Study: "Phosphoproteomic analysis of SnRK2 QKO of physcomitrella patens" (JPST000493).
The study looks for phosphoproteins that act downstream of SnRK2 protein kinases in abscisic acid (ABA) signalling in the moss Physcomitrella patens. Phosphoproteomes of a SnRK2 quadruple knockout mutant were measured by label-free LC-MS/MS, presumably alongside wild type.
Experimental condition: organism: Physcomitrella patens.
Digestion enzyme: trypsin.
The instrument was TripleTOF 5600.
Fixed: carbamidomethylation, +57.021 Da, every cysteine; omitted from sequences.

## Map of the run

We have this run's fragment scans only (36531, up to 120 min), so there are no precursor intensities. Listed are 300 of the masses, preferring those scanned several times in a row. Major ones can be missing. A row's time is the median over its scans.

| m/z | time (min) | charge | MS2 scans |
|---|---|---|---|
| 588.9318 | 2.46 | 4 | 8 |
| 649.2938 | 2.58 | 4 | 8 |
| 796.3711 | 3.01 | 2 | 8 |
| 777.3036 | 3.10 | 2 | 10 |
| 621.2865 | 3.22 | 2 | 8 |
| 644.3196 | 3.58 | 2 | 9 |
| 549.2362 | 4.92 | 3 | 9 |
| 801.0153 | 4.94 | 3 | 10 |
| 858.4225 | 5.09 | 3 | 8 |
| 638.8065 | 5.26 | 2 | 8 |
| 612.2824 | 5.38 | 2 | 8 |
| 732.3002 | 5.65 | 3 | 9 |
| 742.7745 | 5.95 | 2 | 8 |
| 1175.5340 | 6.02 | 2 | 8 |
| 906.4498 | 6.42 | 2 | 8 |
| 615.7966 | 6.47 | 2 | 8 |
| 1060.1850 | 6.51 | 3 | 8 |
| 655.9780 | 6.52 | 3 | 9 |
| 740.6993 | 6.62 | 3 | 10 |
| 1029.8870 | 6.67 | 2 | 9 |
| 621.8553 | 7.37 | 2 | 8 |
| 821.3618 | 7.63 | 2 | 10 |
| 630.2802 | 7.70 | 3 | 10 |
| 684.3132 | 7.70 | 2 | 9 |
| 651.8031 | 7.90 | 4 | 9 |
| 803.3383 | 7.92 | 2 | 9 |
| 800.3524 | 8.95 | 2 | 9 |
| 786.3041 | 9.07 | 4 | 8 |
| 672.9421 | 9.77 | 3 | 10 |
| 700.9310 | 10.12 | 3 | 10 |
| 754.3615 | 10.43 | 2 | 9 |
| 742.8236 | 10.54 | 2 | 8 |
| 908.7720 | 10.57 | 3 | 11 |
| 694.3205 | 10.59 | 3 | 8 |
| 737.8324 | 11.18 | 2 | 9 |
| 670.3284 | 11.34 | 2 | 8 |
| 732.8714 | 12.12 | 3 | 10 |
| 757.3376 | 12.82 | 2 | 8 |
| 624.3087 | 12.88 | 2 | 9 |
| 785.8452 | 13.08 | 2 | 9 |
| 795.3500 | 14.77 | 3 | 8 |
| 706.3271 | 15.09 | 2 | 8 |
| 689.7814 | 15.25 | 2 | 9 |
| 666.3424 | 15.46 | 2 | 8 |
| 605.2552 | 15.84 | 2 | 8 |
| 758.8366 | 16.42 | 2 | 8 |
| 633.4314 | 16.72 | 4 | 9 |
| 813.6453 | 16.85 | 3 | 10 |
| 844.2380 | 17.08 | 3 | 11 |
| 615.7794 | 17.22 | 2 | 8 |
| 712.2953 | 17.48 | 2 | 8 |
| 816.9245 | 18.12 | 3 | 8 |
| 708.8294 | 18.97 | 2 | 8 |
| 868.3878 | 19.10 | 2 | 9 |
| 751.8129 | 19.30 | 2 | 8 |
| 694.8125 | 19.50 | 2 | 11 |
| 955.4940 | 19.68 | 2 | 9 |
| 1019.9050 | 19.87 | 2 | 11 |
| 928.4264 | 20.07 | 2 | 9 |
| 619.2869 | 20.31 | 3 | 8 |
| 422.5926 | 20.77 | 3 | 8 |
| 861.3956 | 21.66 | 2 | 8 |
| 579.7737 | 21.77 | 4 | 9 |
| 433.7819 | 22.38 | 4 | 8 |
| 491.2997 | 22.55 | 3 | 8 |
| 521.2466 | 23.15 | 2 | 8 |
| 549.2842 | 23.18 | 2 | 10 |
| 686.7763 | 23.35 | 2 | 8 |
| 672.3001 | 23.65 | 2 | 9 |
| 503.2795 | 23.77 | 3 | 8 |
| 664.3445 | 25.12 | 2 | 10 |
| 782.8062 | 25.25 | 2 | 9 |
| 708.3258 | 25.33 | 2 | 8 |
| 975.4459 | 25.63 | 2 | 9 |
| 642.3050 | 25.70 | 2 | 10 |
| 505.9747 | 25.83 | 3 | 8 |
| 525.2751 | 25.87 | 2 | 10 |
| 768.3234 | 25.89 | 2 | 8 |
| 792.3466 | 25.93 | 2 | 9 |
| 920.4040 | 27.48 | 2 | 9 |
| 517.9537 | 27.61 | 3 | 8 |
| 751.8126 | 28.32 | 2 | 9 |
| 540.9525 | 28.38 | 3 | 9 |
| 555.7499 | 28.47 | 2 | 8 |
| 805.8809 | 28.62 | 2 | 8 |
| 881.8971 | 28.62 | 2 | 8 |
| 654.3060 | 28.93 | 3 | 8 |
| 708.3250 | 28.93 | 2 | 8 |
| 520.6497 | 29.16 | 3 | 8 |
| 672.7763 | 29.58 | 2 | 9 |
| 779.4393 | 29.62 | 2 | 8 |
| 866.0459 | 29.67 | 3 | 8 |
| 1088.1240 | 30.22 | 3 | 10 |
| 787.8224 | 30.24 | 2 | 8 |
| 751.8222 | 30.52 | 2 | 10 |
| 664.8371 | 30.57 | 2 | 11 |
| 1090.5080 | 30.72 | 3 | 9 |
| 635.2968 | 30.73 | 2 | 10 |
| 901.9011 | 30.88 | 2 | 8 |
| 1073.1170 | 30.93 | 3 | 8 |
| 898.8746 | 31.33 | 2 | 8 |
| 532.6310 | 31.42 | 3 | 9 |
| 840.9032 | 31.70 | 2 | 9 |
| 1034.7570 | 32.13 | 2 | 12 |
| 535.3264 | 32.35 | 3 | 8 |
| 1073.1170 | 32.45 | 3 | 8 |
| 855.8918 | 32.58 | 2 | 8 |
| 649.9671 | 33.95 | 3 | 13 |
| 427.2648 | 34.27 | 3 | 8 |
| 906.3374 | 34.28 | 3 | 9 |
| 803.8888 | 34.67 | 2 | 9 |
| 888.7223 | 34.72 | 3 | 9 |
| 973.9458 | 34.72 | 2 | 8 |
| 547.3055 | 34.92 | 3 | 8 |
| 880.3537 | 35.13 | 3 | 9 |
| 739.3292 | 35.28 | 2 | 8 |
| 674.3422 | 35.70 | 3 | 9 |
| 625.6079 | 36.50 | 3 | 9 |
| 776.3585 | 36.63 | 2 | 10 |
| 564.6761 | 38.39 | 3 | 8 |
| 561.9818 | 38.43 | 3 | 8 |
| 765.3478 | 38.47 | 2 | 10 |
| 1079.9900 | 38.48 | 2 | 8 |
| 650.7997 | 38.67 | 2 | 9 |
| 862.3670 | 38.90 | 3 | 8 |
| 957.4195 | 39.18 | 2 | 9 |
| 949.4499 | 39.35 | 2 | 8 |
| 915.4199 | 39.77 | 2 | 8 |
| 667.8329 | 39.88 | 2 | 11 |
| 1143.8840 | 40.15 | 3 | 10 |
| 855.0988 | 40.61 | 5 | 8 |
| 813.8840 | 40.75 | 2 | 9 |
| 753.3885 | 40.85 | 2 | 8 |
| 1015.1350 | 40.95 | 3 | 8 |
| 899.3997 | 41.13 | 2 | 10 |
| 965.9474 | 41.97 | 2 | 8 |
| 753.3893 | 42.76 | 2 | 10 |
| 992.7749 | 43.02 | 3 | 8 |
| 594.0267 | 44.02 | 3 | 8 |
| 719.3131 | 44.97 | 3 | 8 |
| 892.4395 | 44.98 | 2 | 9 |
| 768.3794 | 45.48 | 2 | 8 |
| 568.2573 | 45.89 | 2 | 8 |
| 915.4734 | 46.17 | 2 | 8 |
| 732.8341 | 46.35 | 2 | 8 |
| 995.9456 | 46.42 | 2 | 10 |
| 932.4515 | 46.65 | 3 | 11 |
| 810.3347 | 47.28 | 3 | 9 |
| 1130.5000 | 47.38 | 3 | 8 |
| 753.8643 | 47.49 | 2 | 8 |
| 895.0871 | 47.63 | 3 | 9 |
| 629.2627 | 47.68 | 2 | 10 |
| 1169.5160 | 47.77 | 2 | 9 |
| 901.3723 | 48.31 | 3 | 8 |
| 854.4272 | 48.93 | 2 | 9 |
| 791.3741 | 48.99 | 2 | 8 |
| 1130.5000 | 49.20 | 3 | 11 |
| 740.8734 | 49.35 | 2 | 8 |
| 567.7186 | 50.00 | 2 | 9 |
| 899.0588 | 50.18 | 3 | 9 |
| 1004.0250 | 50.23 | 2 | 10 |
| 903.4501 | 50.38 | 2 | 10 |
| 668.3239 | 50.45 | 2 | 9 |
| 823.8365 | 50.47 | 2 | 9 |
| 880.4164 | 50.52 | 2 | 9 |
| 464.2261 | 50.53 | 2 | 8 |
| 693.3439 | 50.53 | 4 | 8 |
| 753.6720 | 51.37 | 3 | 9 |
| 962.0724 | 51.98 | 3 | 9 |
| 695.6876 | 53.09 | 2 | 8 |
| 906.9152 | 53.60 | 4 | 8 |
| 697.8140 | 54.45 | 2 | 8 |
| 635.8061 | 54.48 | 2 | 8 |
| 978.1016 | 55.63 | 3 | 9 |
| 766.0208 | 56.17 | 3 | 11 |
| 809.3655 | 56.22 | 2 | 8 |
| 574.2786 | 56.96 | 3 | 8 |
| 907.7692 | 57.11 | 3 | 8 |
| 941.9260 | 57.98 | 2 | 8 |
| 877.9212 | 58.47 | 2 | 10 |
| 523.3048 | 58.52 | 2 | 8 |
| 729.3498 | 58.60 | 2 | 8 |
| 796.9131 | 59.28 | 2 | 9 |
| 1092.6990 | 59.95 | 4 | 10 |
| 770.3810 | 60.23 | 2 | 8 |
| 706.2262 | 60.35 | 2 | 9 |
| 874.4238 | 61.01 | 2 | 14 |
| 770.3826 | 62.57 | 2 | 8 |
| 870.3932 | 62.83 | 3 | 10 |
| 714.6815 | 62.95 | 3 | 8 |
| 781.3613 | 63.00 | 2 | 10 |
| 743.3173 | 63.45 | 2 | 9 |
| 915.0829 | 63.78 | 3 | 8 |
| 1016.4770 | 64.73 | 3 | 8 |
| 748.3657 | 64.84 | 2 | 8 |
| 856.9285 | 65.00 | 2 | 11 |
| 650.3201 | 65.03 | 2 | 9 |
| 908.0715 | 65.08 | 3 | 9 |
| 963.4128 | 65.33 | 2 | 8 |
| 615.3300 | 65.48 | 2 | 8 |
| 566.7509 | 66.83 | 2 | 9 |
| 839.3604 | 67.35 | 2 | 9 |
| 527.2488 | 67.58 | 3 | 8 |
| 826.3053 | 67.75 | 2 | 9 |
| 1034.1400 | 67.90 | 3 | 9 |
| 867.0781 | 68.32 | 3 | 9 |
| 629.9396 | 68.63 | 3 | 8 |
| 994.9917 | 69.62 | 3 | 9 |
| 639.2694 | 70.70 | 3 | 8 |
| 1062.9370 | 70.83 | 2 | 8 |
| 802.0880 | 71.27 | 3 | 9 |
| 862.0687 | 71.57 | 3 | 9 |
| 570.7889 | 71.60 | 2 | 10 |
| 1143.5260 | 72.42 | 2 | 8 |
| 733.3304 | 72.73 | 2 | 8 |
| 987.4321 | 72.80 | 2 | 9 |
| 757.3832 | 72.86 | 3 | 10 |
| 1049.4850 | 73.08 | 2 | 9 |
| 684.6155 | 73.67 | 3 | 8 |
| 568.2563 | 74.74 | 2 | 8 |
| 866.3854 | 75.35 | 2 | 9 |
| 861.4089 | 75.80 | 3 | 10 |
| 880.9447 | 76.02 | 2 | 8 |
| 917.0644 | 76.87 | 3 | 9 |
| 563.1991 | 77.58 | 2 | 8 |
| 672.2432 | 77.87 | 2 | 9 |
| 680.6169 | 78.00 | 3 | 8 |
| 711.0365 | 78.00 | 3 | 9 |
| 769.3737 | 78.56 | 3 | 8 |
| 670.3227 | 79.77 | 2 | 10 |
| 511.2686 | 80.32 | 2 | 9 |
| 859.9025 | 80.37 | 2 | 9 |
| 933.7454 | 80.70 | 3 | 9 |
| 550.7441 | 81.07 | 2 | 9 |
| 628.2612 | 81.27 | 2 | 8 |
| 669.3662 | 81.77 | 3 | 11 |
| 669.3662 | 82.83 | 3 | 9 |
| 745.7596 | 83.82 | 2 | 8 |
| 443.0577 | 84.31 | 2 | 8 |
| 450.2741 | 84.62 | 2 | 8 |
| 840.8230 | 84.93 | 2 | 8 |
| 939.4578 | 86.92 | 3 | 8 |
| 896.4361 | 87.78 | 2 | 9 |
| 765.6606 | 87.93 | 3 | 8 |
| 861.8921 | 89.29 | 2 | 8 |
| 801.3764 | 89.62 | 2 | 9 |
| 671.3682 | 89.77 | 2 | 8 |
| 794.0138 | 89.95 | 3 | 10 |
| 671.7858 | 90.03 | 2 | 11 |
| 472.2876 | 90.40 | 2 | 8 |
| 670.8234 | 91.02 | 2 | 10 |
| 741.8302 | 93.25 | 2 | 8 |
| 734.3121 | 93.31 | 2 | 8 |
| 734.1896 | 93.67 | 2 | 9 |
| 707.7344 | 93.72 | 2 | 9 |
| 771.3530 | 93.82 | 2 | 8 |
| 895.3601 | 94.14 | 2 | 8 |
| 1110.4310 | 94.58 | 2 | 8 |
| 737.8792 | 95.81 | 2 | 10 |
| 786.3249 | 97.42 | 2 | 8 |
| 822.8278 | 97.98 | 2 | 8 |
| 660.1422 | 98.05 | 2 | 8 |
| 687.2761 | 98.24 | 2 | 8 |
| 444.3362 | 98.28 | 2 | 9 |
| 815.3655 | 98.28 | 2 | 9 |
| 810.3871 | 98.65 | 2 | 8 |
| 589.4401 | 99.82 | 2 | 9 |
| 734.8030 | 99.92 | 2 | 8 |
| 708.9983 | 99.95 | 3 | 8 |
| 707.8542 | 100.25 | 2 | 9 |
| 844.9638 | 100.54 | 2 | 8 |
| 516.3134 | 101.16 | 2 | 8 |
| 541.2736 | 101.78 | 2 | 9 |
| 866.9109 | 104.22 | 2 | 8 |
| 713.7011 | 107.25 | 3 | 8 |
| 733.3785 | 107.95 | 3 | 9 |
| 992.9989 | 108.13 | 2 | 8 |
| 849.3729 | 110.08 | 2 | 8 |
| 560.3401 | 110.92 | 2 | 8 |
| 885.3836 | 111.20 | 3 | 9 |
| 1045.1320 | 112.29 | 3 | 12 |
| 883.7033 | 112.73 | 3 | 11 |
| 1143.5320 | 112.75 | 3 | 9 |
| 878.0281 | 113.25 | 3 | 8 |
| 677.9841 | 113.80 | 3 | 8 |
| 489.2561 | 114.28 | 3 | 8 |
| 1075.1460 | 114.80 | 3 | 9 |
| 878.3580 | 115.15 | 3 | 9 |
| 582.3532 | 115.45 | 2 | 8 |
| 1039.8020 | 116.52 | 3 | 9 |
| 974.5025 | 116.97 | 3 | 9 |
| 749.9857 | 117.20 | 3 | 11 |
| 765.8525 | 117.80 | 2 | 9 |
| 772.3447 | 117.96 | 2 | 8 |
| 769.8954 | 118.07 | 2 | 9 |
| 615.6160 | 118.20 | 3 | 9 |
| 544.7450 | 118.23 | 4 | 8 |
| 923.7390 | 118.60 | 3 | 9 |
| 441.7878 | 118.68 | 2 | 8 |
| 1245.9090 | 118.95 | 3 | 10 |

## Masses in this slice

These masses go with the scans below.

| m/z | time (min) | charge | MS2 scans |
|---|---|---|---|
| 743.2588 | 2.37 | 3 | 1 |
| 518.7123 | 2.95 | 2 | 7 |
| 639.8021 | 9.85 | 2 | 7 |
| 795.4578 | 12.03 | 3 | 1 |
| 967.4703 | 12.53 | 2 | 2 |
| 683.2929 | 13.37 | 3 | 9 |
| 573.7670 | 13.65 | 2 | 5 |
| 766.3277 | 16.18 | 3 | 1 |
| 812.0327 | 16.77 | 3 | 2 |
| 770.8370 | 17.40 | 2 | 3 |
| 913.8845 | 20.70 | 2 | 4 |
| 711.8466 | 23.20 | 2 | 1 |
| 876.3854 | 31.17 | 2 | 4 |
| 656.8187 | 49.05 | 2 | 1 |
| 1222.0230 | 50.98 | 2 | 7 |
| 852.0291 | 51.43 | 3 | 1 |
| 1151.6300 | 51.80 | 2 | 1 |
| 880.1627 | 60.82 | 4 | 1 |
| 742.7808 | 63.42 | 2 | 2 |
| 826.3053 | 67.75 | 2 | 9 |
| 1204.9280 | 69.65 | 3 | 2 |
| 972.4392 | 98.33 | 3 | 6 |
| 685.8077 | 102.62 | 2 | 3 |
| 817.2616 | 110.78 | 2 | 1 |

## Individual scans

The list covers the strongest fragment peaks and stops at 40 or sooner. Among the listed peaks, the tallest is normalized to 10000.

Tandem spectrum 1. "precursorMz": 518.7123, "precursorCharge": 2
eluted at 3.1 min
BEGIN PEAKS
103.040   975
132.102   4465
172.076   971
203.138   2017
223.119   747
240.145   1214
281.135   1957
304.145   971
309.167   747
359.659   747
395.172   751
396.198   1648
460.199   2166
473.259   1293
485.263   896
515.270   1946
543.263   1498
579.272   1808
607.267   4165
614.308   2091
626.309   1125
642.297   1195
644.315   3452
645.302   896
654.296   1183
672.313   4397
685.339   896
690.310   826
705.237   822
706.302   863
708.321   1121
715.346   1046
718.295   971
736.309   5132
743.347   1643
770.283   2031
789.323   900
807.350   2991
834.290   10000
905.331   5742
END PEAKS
Proposed sequence: RM(ox)S(ph)SFEAL (0.50); alternatively RM(ox)SS(ph)FEAL (0.45)
Peak labels (best match): 132.102 y1 | 203.138 y2 | 240.145 b2-CH4SO | 304.145 b2 | 460.199 b4-H3PO4 | 607.267 b5-H3PO4 | 705.237 b5 | 736.309 b6-H3PO4 | 807.350 b7-H3PO4 | 834.290 b6 | 905.331 b7

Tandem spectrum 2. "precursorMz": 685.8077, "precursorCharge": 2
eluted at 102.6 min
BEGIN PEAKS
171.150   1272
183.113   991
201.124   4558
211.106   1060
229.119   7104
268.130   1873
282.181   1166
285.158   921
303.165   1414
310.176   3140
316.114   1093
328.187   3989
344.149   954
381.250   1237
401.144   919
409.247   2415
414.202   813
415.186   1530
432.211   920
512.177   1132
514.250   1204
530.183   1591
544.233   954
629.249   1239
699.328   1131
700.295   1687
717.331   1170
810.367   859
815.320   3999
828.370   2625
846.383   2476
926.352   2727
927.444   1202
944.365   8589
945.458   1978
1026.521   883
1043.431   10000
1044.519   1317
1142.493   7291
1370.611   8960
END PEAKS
Proposed sequence: EVVVEDAVESS(ph)K (0.85); alternatively EVVVEDAVES(ph)SK (0.10)
Peak labels (best match): 201.124 a2 | 211.106 b2-H2O | 229.119 b2 | 303.165 y3-H3PO4 | 310.176 b3-H2O | 316.114 internal EDA | 328.187 b3 | 344.149 internal VED | 401.144 y3 | 409.247 b4-H2O | 415.186 internal VEDA | 432.211 y4-H3PO4 | 512.177 y4-H2O | 530.183 y4 | 629.249 y5 | 700.295 y6 | 717.331 y7-H3PO4 | 815.320 y7 | 846.383 y8-H3PO4 | 926.352 y8-H2O | 944.365 y8 | 945.458 y9-H3PO4 | 1043.431 y9 | 1044.519 y10-H3PO4 | 1142.493 y10 | 1370.611 precursor

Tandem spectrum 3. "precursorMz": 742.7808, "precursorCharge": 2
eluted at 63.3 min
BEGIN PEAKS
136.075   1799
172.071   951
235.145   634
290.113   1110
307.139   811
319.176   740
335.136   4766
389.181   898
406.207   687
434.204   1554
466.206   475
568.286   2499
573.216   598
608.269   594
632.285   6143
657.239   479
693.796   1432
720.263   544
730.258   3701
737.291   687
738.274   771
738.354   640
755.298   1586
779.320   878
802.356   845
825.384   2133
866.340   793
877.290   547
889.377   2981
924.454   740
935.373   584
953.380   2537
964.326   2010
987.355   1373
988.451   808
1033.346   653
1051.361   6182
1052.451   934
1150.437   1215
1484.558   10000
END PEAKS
Proposed sequence: GNYVSSM(ox)PS(ph)M(ox)GSR (0.95)
Peak labels: 136.075 imm. Y | 172.071 b2 | 307.139 a3 | 319.176 y3 | 335.136 b3 | 406.207 a4 | 434.204 b4 | 466.206 y4 | 608.269 b6 | 632.285 y6-H3PO4 | 657.239 y11 2+ | 693.796 precursor-H3PO4 2+ | 730.258 y6 | 737.291 b7-H2O | 738.274 b7-NH3 | 755.298 b7 | 779.320 y7-H3PO4 | 866.340 y8-H3PO4 | 877.290 y7 | 953.380 y9-H3PO4 | 964.326 y8 | 987.355 y9-CH4SO | 1033.346 y9-H2O | 1051.361 y9 | 1052.451 y10-H3PO4 | 1150.437 y10 | 1484.558 precursor

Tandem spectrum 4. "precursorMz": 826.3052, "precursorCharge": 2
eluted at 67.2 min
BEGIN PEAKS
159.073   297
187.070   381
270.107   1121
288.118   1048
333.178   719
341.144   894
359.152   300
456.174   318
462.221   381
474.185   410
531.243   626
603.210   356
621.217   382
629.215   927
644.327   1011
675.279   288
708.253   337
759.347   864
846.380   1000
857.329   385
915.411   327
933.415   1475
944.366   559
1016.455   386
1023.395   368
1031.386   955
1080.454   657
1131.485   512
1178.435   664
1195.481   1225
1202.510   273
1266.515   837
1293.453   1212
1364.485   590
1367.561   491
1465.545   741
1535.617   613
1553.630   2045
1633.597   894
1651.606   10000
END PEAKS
Proposed sequence: DATADM(ox)SSDLS(ph)EGEK (0.99)
Peak labels: 159.073 a2 | 187.070 b2 | 270.107 b3-H2O | 288.118 b3 | 333.178 y3 | 341.144 b4-H2O | 359.152 b4 | 456.174 b5-H2O | 462.221 y4 | 474.185 b5 | 531.243 y5-H3PO4 | 603.210 b6-H2O | 621.217 b6 | 629.215 y5 | 644.327 y6-H3PO4 | 708.253 b7 | 759.347 y7-H3PO4 | 846.380 y8-H3PO4 | 857.329 y7 | 933.415 y9-H3PO4 | 944.366 y8 | 1023.395 b10 | 1031.386 y9 | 1080.454 y10-H3PO4 | 1178.435 y10 | 1195.481 y11-H3PO4 | 1266.515 y12-H3PO4 | 1293.453 y11 | 1364.485 y12 | 1367.561 y13-H3PO4 | 1465.545 y13 | 1651.606 precursor

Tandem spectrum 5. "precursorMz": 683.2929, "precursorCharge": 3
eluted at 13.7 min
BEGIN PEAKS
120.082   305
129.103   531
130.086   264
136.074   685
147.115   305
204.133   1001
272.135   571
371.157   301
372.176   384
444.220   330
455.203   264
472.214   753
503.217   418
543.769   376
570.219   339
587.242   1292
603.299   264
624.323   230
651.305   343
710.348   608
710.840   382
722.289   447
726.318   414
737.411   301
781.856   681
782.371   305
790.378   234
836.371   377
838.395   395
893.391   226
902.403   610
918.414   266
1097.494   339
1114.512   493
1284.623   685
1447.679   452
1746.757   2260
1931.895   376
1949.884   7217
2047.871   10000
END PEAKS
Proposed sequence: RDAEDRLEELGYDS(ph)DGK (0.99)
Peak labels: 129.103 y1-H2O | 130.086 y1-NH3 | 136.074 imm. Y | 147.115 y1 | 204.133 y2 | 272.135 b2 | 372.176 b6 2+ | 444.220 a4 | 472.214 b4 | 570.219 b5-NH3 | 587.242 b5 | 726.318 b6-NH3 | 781.856 b13 2+ | 836.371 y8-H3PO4 | 1097.494 b9-NH3 | 1114.512 b9 | 1284.623 b11 | 1447.679 b12 | 1746.757 b15-H3PO4 | 2047.871 precursor

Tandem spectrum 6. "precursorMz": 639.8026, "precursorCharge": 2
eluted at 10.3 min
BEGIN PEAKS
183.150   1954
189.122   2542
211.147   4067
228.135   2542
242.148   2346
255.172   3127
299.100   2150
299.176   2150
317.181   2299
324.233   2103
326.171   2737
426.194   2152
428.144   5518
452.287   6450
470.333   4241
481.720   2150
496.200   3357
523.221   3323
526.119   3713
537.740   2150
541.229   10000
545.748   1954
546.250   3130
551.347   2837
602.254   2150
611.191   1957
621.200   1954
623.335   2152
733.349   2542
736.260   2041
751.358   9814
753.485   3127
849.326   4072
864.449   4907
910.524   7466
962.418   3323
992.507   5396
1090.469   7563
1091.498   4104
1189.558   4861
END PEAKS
Proposed sequence: DGS(ph)GELPLLQVA (0.99)
Peak labels: 189.122 y2 | 228.135 internal QV | 242.148 internal LQ | 299.100 b4-H3PO4 | 317.181 y3 | 428.144 b5-H3PO4 | 452.287 internal PLLQ | 526.119 b5 | 541.229 b6-H3PO4 | 621.200 b6-H2O | 736.260 b7 | 751.358 b8-H3PO4 | 753.485 y7 | 849.326 b8 | 864.449 b9-H3PO4 | 962.418 b9 | 992.507 b10-H3PO4 | 1090.469 b10 | 1189.558 b11

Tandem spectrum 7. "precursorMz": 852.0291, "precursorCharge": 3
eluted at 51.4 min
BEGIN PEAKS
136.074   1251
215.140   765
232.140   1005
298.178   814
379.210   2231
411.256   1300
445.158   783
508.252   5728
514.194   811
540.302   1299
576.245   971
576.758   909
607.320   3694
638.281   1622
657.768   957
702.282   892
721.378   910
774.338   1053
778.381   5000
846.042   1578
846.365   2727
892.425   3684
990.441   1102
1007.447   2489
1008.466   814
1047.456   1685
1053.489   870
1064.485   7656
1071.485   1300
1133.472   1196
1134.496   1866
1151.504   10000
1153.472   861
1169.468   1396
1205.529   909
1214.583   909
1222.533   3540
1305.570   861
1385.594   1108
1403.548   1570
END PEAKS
Proposed sequence: TLT(ph)LETNNDSYASGDNGNVEFGR (0.85); alternatively T(ph)LTLETNNDSYASGDNGNVEFGR (0.10)
Peak labels (best match): 136.074 imm. Y | 215.140 b2 | 232.140 y2 | 298.178 b3-H3PO4 | 379.210 y3 | 411.256 b4-H3PO4 | 508.252 y4 | 540.302 b5-H3PO4 | 607.320 y5 | 638.281 b5 | 778.381 y7 | 846.042 precursor-H2O 3+ | 846.365 precursor-NH3 3+ | 892.425 y8 | 990.441 y9-NH3 | 1007.447 y9 | 1047.456 y10-NH3 | 1064.485 y10 | 1071.485 b10-H3PO4 | 1134.496 y11-NH3 | 1151.504 y11 | 1169.468 b10 | 1205.529 y12-NH3 | 1222.533 y12 | 1305.570 b12-H3PO4 | 1385.594 y13 | 1403.548 b12

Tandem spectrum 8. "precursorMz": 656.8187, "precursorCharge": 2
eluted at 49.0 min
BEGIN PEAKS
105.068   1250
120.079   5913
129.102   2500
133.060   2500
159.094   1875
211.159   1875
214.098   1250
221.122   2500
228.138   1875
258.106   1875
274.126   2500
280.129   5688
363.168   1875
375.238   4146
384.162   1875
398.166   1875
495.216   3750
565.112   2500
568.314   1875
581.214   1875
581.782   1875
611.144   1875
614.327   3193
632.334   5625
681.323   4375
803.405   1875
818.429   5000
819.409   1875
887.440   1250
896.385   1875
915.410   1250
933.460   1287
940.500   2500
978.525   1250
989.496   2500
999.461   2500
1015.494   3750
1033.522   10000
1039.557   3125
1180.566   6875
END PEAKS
Proposed sequence: KFVEGAWNTFN (0.99)
Peak labels: 120.079 imm. F | 133.060 y1 | 159.094 imm. W | 258.106 internal EGA | 280.129 y2 | 363.168 y3-H2O | 375.238 b3 | 495.216 y4 | 581.782 b10-H2O 2+ | 614.327 b6-H2O | 632.334 b6 | 818.429 b7 | 1015.494 b9-H2O | 1033.522 b9 | 1180.566 b10

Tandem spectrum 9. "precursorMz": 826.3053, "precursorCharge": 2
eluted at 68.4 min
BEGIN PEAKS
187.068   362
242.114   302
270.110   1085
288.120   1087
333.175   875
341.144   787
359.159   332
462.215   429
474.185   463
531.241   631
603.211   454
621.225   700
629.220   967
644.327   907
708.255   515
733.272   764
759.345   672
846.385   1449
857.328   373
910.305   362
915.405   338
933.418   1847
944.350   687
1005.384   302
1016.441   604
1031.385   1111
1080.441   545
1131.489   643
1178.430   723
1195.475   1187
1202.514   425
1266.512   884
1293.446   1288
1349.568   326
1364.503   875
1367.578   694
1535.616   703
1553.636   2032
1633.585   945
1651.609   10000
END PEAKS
The same precursor as scan 4. Recurring here: scan 4's y4, y5, y7, y8, y9, y10, y11 and y12.
Proposed sequence: DATADM(ox)SSDLS(ph)EGEK (0.99)
Peak labels: 187.068 b2 | 270.110 b3-H2O | 288.120 b3 | 333.175 y3 | 341.144 b4-H2O | 359.159 b4 | 462.215 y4 | 474.185 b5 | 531.241 y5-H3PO4 | 603.211 b6-H2O | 621.225 b6 | 629.220 y5 | 644.327 y6-H3PO4 | 708.255 b7 | 733.272 y13 2+ | 759.345 y7-H3PO4 | 846.385 y8-H3PO4 | 857.328 y7 | 910.305 b9 | 933.418 y9-H3PO4 | 944.350 y8 | 1005.384 b10-H2O | 1031.385 y9 | 1080.441 y10-H3PO4 | 1178.430 y10 | 1195.475 y11-H3PO4 | 1266.512 y12-H3PO4 | 1293.446 y11 | 1364.503 y12 | 1367.578 y13-H3PO4 | 1651.609 precursor

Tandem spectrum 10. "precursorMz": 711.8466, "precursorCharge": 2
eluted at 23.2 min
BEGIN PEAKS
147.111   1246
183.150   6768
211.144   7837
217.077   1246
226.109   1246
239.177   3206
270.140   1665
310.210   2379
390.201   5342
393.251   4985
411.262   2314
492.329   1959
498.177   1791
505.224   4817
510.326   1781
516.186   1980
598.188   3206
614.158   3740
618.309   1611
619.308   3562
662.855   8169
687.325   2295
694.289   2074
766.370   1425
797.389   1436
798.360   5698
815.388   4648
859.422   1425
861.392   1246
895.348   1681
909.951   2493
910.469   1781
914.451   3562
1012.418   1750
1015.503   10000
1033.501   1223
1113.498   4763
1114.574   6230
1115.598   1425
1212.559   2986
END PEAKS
Proposed sequence: PLVTVQS(ph)IDGGEK (0.99)
Peak labels: 147.111 y1 | 183.150 a2 | 211.144 b2 | 310.210 b3 | 390.201 y4 | 393.251 b4-H2O | 411.262 b4 | 505.224 y5 | 510.326 b5 | 618.309 y6 | 662.855 precursor-H3PO4 2+ | 687.325 y7-H3PO4 | 815.388 y8-H3PO4 | 895.348 y8-H2O | 914.451 y9-H3PO4 | 1012.418 y9 | 1015.503 b9-H2O | 1033.501 b9 | 1113.498 y10 | 1114.574 y11-H3PO4 | 1212.559 y11

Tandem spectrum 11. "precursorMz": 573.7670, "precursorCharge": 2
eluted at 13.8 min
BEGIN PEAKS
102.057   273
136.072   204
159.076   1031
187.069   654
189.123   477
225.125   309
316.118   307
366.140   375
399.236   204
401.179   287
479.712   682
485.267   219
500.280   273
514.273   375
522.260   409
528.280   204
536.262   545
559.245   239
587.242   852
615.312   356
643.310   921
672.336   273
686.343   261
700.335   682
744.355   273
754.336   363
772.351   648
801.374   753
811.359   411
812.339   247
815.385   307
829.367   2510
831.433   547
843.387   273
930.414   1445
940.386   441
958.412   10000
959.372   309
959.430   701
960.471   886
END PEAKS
Proposed sequence: DAEDRLEELG (0.99)
Peak labels: 102.057 imm. E | 159.076 a2 | 187.069 b2 | 189.123 y2 | 316.118 b3 | 399.236 internal RLE | 401.179 internal EDR | 479.712 b8 2+ | 485.267 internal LEEL | 528.280 internal RLEE | 536.262 b9 2+ | 587.242 b5 | 672.336 a6 | 700.335 b6 | 801.374 a7 | 811.359 b7-H2O | 812.339 b7-NH3 | 829.367 b7 | 831.433 y7 | 940.386 b8-H2O | 958.412 b8 | 960.471 y8

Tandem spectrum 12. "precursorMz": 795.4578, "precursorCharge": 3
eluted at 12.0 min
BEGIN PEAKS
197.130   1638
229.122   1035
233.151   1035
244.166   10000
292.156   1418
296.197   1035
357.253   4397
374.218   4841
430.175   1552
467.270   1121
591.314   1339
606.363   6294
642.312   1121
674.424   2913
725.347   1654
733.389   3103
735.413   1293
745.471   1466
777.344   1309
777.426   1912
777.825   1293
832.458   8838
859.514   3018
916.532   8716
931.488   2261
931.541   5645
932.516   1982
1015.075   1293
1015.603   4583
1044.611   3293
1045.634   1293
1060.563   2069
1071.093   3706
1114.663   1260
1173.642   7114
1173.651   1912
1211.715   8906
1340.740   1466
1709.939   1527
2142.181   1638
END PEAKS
Proposed sequence: YKGEIAAVVLEPVVGNAGFIIPK (0.99)
Peak labels: 197.130 internal PV | 244.166 y2 | 296.197 internal PVV | 357.253 y3 | 591.314 b5 | 606.363 y12 2+ | 674.424 y6 | 733.389 b7 | 745.471 y7 | 832.458 b8 | 859.514 y8 | 916.532 y9 | 1015.603 y10 | 1044.611 b10 | 1071.093 b21 2+ | 1114.663 y11 | 1173.651 b11 | 1211.715 y12

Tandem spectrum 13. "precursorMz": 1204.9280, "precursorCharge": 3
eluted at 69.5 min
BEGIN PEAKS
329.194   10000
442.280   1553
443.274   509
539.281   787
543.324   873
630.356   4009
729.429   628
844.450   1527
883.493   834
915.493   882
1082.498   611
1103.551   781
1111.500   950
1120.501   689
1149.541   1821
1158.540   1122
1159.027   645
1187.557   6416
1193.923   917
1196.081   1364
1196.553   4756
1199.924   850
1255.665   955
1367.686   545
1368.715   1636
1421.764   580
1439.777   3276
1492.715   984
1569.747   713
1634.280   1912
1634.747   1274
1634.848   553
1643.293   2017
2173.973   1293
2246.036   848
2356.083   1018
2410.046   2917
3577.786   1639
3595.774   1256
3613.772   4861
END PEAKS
Proposed sequence: ELQSVVNLATEALAGTGM(ox)ELSDYTSTADVSTLPGR (0.90)
Peak labels: 329.194 y3 | 442.280 y4 | 539.281 b5-H2O | 543.324 y5 | 630.356 y6 | 729.429 y7 | 844.450 y8 | 883.493 b8 | 915.493 y9 | 1103.551 y11 | 1255.665 b12 | 1367.686 y13 | 1368.715 b13 | 1421.764 b14-H2O | 1439.777 b14 | 1569.747 y15 | 2173.973 y21

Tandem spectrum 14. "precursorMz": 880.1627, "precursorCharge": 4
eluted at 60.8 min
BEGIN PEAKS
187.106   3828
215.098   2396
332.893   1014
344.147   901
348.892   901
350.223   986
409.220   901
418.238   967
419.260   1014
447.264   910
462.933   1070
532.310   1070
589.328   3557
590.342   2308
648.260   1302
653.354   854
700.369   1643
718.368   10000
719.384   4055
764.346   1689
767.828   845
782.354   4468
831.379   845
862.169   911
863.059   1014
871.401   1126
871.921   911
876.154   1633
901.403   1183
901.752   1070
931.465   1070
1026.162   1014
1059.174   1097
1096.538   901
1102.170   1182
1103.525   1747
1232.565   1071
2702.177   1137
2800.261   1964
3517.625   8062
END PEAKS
Proposed sequence: DVEPLVHLHGSNS(ph)LEGHGLDVEGDNVEGSANLK (0.45); alternatively DVEPLVHLHGS(ph)NSLEGHGLDVEGDNVEGSANLK (0.45)
Peak labels (best match): 187.106 a2 | 344.147 b3 | 409.220 y8 2+ | 532.310 y5 | 589.328 y6 | 653.354 b6 | 700.369 y7-H2O | 718.368 y7 | 863.059 b24 3+ | 1103.525 y11 | 1232.565 y12 | 2800.261 b26 | 3517.625 precursor

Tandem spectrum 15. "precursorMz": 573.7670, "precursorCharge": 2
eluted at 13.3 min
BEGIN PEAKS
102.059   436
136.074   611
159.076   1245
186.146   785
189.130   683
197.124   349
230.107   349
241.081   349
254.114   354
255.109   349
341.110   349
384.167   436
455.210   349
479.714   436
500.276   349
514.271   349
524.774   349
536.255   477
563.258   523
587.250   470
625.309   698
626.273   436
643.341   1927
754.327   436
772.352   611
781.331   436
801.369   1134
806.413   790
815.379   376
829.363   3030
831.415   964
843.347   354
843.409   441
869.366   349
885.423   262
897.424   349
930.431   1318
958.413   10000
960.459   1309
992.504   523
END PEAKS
Same precursor as scan 11. Recurring here: that scan's b5, b7, b8, b8 2+, b9 2+, y7 and y8.
Proposed sequence: DAEDRLEELG (0.99)
Peak labels: 159.076 a2 | 479.714 b8 2+ | 536.255 b9 2+ | 587.250 b5 | 801.369 a7 | 829.363 b7 | 831.415 y7 | 958.413 b8 | 960.459 y8

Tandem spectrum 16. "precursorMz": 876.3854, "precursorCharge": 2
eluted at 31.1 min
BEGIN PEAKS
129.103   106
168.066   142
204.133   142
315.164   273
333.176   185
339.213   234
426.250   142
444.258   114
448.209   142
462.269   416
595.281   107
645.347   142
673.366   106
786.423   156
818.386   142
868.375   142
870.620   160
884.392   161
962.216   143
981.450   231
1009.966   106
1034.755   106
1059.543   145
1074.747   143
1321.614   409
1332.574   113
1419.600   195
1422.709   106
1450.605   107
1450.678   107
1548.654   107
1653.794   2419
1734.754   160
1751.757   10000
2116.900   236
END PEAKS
Proposed sequence: RLS(ph)NGYLGSEFDEGK (0.99)
Peak labels: 129.103 y1-H2O | 204.133 y2 | 315.164 y3-H2O | 333.176 y3 | 339.213 b3-H3PO4 | 448.209 y4 | 595.281 y5 | 786.423 b7-H3PO4 | 868.375 y8 | 884.392 b7 | 981.450 y9 | 1059.543 b10-H3PO4 | 1321.614 b12-H3PO4 | 1419.600 b12 | 1450.678 b13-H3PO4 | 1548.654 b13

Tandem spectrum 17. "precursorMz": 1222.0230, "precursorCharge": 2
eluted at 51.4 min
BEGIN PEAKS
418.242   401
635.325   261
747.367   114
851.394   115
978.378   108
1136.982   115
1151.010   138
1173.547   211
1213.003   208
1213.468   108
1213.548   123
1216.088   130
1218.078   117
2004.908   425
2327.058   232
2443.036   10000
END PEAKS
Proposed sequence: GITS(ph)PPTEDSGGGGGELSEPM(ox)PFK (0.50); alternatively GIT(ph)SPPTEDSGGGGGELSEPM(ox)PFK (0.05); alternatively none of these (0.45)
Peak labels (best match): 635.325 y5 | 851.394 y7 | 978.378 b9 | 1136.982 y22 2+ | 1213.003 precursor-H2O 2+ | 2004.908 y20 | 2443.036 precursor

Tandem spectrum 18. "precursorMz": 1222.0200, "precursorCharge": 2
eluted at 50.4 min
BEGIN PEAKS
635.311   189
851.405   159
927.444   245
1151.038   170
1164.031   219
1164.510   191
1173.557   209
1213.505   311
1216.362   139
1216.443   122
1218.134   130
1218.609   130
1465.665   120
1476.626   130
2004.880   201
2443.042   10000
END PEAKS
Proposed sequence: GITS(ph)PPTEDSGGGGGELSEPM(ox)PFK (0.50); alternatively GIT(ph)SPPTEDSGGGGGELSEPM(ox)PFK (0.10); alternatively none of these (0.40)
Peak labels (best match): 635.311 y5 | 851.405 y7 | 1213.505 precursor-NH3 2+ | 1465.665 y15 | 2004.880 y20 | 2443.042 precursor

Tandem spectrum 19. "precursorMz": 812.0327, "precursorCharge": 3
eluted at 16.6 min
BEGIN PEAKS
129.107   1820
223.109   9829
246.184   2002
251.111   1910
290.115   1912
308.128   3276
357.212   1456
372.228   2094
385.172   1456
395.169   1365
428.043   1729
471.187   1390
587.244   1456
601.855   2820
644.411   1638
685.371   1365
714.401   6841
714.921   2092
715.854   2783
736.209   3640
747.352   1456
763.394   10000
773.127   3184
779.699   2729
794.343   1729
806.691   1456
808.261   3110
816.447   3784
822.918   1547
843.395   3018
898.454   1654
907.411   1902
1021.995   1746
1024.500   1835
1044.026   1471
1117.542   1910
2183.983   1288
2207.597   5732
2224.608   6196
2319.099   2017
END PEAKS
Proposed sequence: S(ph)YGSQTSGRPSESDVGDVAVEVK (0.30); alternatively SYGSQT(ph)SGRPSESDVGDVAVEVK (0.10); alternatively SYGSQTS(ph)GRPSESDVGDVAVEVK (0.05); alternatively SYGS(ph)QTSGRPSESDVGDVAVEVK (0.05); alternatively none of these (0.50)
Peak labels (best match): 246.184 y2 | 290.115 b3-H3PO4 | 357.212 y3-H2O | 715.854 y14 2+ | 816.447 y8

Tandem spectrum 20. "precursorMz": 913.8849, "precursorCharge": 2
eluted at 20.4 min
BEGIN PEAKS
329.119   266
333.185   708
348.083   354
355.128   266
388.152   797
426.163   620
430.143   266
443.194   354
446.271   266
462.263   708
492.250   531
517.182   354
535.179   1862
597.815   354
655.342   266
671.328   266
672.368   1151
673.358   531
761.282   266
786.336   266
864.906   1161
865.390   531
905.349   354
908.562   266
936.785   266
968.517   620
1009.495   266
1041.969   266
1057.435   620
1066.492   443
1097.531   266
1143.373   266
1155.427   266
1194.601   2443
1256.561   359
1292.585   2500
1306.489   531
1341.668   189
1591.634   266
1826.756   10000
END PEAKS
Proposed sequence: SNDAM(ox)PEGGS(ph)LPELASR (0.90)
Peak labels: 333.185 y3 | 388.152 b4 | 446.271 y4 | 535.179 b5 | 597.815 y12-H3PO4 2+ | 655.342 y6-NH3 | 671.328 y13-H3PO4 2+ | 672.368 y6 | 761.282 b7 | 864.906 precursor-H3PO4 2+ | 968.517 y10-H3PO4 | 1057.435 b11-H3PO4 | 1066.492 y10 | 1194.601 y12-H3PO4 | 1292.585 y12 | 1341.668 y13-H3PO4 | 1826.756 precursor

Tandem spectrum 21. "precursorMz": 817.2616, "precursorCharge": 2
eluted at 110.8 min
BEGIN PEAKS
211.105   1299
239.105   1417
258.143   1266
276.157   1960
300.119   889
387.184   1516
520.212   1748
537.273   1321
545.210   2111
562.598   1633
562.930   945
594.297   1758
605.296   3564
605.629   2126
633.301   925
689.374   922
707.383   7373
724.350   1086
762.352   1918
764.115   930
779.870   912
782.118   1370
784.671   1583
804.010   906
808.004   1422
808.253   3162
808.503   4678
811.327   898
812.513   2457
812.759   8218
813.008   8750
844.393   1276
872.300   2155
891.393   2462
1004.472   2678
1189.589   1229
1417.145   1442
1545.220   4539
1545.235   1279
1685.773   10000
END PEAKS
Proposed sequence: none found

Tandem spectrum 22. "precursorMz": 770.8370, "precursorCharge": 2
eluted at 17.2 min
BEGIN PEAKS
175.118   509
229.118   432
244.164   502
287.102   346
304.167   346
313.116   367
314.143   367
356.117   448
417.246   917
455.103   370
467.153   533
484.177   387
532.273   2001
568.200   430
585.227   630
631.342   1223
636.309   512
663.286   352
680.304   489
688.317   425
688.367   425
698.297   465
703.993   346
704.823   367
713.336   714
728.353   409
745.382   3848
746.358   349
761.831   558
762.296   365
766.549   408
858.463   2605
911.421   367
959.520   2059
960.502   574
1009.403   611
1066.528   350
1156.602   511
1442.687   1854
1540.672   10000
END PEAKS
Proposed sequence: GNDS(ph)QTLNVDLER (0.99)
Peak labels: 175.118 y1 | 229.118 internal DL | 287.102 b3 | 304.167 y2 | 356.117 b4-H3PO4 | 417.246 y3 | 484.177 b5-H3PO4 | 532.273 y4 | 585.227 b6-H3PO4 | 631.342 y5 | 636.309 y11-H3PO4 2+ | 698.297 b7-H3PO4 | 728.353 y6-NH3 | 745.382 y6 | 761.831 precursor-H2O 2+ | 858.463 y7 | 911.421 b9-H3PO4 | 959.520 y8 | 1009.403 b9 | 1156.602 y10-H3PO4 | 1540.672 precursor

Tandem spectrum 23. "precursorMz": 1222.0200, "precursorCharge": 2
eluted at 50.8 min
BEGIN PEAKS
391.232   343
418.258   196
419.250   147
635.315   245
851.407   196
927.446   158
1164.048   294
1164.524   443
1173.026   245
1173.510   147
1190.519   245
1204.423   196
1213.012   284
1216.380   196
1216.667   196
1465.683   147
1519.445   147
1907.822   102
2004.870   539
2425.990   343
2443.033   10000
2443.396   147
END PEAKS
Proposed sequence: GITS(ph)PPTEDSGGGGGELSEPM(ox)PFK (0.75); alternatively GIT(ph)SPPTEDSGGGGGELSEPM(ox)PFK (0.15)
Peak labels (best match): 391.232 y3 | 635.315 y5 | 851.407 y7 | 1173.026 precursor-H3PO4 2+ | 1190.519 y11-NH3 | 1213.012 precursor-H2O 2+ | 1465.683 y15 | 1907.822 y19 | 2004.870 y20 | 2443.033 precursor

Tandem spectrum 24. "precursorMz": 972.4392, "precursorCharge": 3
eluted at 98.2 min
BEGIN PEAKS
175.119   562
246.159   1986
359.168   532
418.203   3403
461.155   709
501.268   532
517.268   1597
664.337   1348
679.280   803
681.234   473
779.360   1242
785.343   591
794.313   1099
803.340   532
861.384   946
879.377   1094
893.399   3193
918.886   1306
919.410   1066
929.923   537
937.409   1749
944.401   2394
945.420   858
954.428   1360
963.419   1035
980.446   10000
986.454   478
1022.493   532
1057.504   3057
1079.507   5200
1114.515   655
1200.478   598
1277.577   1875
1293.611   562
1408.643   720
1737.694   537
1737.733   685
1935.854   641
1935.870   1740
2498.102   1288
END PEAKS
Proposed sequence: AASEGPM(ox)NGILGYTEDDVVSNDFVGDAR (0.99)
Peak labels: 175.119 y1 | 246.159 y2 | 418.203 y4 | 461.155 internal TEDD | 517.268 y5 | 664.337 y6 | 779.360 y7 | 893.399 y8 | 929.923 y17 2+ | 944.401 b10 | 963.419 y9-NH3 | 980.446 y9 | 986.454 y18 2+ | 1057.504 b11 | 1079.507 y10 | 1114.515 b12 | 1277.577 b13 | 1293.611 y12 | 1408.643 y13 | 1737.733 b17 | 1935.870 b19 | 2498.102 b24

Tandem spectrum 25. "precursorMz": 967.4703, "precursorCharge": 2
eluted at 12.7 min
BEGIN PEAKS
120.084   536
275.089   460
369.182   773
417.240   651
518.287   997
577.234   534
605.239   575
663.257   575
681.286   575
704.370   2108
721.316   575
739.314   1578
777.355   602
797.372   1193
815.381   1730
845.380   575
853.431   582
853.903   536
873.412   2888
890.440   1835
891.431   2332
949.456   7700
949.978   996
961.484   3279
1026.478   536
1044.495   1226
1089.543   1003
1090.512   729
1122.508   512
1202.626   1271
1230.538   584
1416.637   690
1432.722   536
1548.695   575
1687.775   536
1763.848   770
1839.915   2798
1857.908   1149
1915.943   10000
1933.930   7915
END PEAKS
Proposed sequence: SVAEDTELQAWWTEIR (0.99)
Peak labels: 369.182 b4-H2O | 417.240 y3 | 518.287 y4 | 704.370 y5 | 845.380 b8 | 873.412 y6-NH3 | 890.440 y6 | 961.484 y7 | 1026.478 b10-H2O | 1044.495 b10 | 1089.543 y8 | 1202.626 y9 | 1416.637 b12 | 1432.722 y11 | 1933.930 precursor

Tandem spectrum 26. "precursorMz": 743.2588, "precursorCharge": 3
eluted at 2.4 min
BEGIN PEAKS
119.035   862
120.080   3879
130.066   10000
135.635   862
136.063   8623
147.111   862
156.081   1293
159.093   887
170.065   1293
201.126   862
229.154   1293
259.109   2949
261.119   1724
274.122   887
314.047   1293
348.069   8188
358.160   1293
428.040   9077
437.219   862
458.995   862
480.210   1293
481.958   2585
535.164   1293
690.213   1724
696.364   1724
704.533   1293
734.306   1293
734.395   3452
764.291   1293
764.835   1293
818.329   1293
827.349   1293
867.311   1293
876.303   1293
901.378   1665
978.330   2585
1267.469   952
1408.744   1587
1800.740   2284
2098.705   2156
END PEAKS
Proposed sequence: not identified

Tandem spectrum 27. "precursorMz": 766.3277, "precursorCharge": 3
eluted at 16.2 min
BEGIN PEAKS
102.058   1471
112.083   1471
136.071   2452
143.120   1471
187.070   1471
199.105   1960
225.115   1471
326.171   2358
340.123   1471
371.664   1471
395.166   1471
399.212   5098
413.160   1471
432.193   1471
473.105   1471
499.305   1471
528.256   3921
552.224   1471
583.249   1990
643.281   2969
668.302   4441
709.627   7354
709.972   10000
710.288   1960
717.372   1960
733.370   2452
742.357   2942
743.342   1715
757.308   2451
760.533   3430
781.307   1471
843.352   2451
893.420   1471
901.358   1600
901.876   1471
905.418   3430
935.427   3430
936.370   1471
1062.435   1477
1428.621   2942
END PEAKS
Proposed sequence: GIPEVGEATS(ph)QNEYVDEHSR (0.65); alternatively GIPEVGEAT(ph)SQNEYVDEHSR (0.25)
Peak labels (best match): 143.120 a2 | 326.171 internal PEV | 399.212 y3 | 528.256 y4 | 643.281 y5 | 709.627 y18 3+ | 742.357 y6 | 901.358 y15 2+ | 905.418 y7

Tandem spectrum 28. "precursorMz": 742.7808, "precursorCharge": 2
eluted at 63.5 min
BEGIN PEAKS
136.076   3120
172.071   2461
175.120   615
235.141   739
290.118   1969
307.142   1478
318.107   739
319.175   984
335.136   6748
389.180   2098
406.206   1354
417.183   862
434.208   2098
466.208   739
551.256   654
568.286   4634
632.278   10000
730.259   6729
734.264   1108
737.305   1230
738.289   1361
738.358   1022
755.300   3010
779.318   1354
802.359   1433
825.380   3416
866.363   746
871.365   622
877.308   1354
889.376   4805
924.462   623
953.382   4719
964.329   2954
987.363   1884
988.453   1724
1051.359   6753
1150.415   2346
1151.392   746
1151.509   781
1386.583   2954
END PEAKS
Same precursor as scan 3 and at about the same time. Recurring here: scan 3's b7, y3, y4, y6, y7, y8, y9 and y10.
Proposed sequence: GNYVSSM(ox)PS(ph)M(ox)GSR (0.98)
Peak labels: 136.076 imm. Y | 172.071 b2 | 175.120 y1 | 307.142 a3 | 318.107 b3-NH3 | 319.175 y3 | 335.136 b3 | 406.206 a4 | 417.183 b4-NH3 | 434.208 b4 | 466.208 y4 | 632.278 y6-H3PO4 | 730.259 y6 | 734.264 precursor-NH3 2+ | 737.305 b7-H2O | 738.289 b7-NH3 | 755.300 b7 | 779.318 y7-H3PO4 | 866.363 y8-H3PO4 | 877.308 y7 | 953.382 y9-H3PO4 | 964.329 y8 | 987.363 y9-CH4SO | 1051.359 y9 | 1150.415 y10

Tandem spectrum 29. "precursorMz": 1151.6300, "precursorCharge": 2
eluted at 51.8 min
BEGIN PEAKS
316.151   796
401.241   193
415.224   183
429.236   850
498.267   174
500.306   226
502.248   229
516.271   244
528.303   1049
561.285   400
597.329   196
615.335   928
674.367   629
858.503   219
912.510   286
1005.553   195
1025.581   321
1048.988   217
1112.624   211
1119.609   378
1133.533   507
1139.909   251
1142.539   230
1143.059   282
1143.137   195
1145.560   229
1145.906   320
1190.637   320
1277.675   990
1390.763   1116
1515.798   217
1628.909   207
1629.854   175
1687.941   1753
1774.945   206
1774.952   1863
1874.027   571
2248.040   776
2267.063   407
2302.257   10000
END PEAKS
Proposed sequence: SDIIVSPSILSANFAILGDQ(deam)IK (0.95)
Peak labels: 316.151 b3 | 401.241 a4 | 429.236 b4 | 500.306 a5 | 528.303 b5 | 561.285 y5 | 597.329 b6-H2O | 615.335 b6 | 674.367 y6 | 858.503 y8 | 912.510 b9 | 1005.553 y9 | 1025.581 b10 | 1112.624 b11 | 1119.609 y10 | 1143.137 precursor-NH3 2+ | 1190.637 y11 | 1277.675 y12 | 1390.763 y13 | 1515.798 b15 | 1628.909 b16 | 1687.941 y16 | 1774.952 y17 | 1874.027 y18 | 2302.257 precursor

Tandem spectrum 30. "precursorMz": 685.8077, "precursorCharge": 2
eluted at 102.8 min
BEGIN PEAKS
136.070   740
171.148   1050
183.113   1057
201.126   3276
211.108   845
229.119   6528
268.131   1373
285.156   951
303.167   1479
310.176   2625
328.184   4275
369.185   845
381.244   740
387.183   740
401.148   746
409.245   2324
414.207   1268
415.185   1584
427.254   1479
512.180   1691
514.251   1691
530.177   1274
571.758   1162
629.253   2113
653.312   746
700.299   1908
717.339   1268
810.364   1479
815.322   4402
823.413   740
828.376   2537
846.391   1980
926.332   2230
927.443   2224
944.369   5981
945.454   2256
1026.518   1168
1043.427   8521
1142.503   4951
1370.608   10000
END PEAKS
The same precursor as scan 2 and at about the same time. Recurring here: that scan's y3, y4, y5, y6, y7, y8, y9 and y10.
Proposed sequence: EVVVEDAVESS(ph)K (0.75); alternatively EVVVEDAVES(ph)SK (0.25)
Peak labels (best match): 201.126 a2 | 211.108 b2-H2O | 229.119 b2 | 303.167 y3-H3PO4 | 310.176 b3-H2O | 328.184 b3 | 401.148 y3 | 409.245 b4-H2O | 415.185 internal VEDA | 427.254 b4 | 512.180 y4-H2O | 530.177 y4 | 571.758 y10 2+ | 629.253 y5 | 653.312 b6-H2O | 700.299 y6 | 717.339 y7-H3PO4 | 815.322 y7 | 823.413 b8-H2O | 846.391 y8-H3PO4 | 926.332 y8-H2O | 944.369 y8 | 945.454 y9-H3PO4 | 1043.427 y9 | 1142.503 y10 | 1370.608 precursor

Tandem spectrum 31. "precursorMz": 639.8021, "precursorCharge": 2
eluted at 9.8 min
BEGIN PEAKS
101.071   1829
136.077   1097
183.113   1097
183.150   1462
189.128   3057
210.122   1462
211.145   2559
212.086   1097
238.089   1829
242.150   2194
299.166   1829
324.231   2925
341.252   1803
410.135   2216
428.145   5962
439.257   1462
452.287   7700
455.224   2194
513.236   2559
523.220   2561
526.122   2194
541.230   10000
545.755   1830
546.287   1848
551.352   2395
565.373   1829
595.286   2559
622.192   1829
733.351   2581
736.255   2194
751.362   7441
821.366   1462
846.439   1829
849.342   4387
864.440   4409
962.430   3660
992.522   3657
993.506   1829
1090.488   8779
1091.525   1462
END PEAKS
Same precursor as scan 6. The peaks in common include scan 6's b5, b7, b8, b9, b10 and y2.
Proposed sequence: DGS(ph)GELPLLQVA (0.99)
Peak labels: 101.071 imm. Q | 183.150 internal LP-CO | 189.128 y2 | 211.145 internal LP | 242.150 internal LQ | 324.231 internal LPL | 428.145 b5-H3PO4 | 452.287 internal PLLQ | 526.122 b5 | 541.230 b6-H3PO4 | 736.255 b7 | 751.362 b8-H3PO4 | 849.342 b8 | 864.440 b9-H3PO4 | 962.430 b9 | 992.522 b10-H3PO4 | 1090.488 b10

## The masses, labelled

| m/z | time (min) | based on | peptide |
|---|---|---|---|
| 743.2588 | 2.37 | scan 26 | no label |
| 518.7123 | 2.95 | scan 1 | RM(ox)S(ph)SFEAL (site uncertain) |
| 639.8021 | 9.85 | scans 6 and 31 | DGS(ph)GELPLLQVA |
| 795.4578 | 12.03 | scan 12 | YKGEIAAVVLEPVVGNAGFIIPK |
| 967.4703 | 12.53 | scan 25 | SVAEDTELQAWWTEIR |
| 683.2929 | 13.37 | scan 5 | RDAEDRLEELGYDS(ph)DGK |
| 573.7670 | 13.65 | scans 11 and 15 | DAEDRLEELG |
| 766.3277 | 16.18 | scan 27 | GIPEVGEATS(ph)QNEYVDEHSR (site uncertain) |
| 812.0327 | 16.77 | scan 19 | S(ph)YGSQTSGRPSESDVGDVAVEVK (only a guess) |
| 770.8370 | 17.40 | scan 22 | GNDS(ph)QTLNVDLER |
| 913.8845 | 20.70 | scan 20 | SNDAM(ox)PEGGS(ph)LPELASR |
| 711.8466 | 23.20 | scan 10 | PLVTVQS(ph)IDGGEK |
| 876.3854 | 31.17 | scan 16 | RLS(ph)NGYLGSEFDEGK |
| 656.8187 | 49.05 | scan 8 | KFVEGAWNTFN |
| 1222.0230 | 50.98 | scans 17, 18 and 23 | GITS(ph)PPTEDSGGGGGELSEPM(ox)PFK (site uncertain) |
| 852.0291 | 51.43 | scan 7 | TLT(ph)LETNNDSYASGDNGNVEFGR (site uncertain) |
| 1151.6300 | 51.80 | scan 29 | SDIIVSPSILSANFAILGDQ(deam)IK |
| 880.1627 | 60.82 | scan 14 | DVEPLVHLHGSNS(ph)LEGHGLDVEGDNVEGSANLK (site uncertain) |
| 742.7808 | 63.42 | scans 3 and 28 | GNYVSSM(ox)PS(ph)M(ox)GSR |
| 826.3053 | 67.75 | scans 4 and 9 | DATADM(ox)SSDLS(ph)EGEK |
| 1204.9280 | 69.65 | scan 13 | ELQSVVNLATEALAGTGM(ox)ELSDYTSTADVSTLPGR |
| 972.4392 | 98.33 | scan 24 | AASEGPM(ox)NGILGYTEDDVVSNDFVGDAR |
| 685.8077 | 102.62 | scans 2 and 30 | EVVVEDAVESS(ph)K (site uncertain) |
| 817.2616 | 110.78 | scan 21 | no label |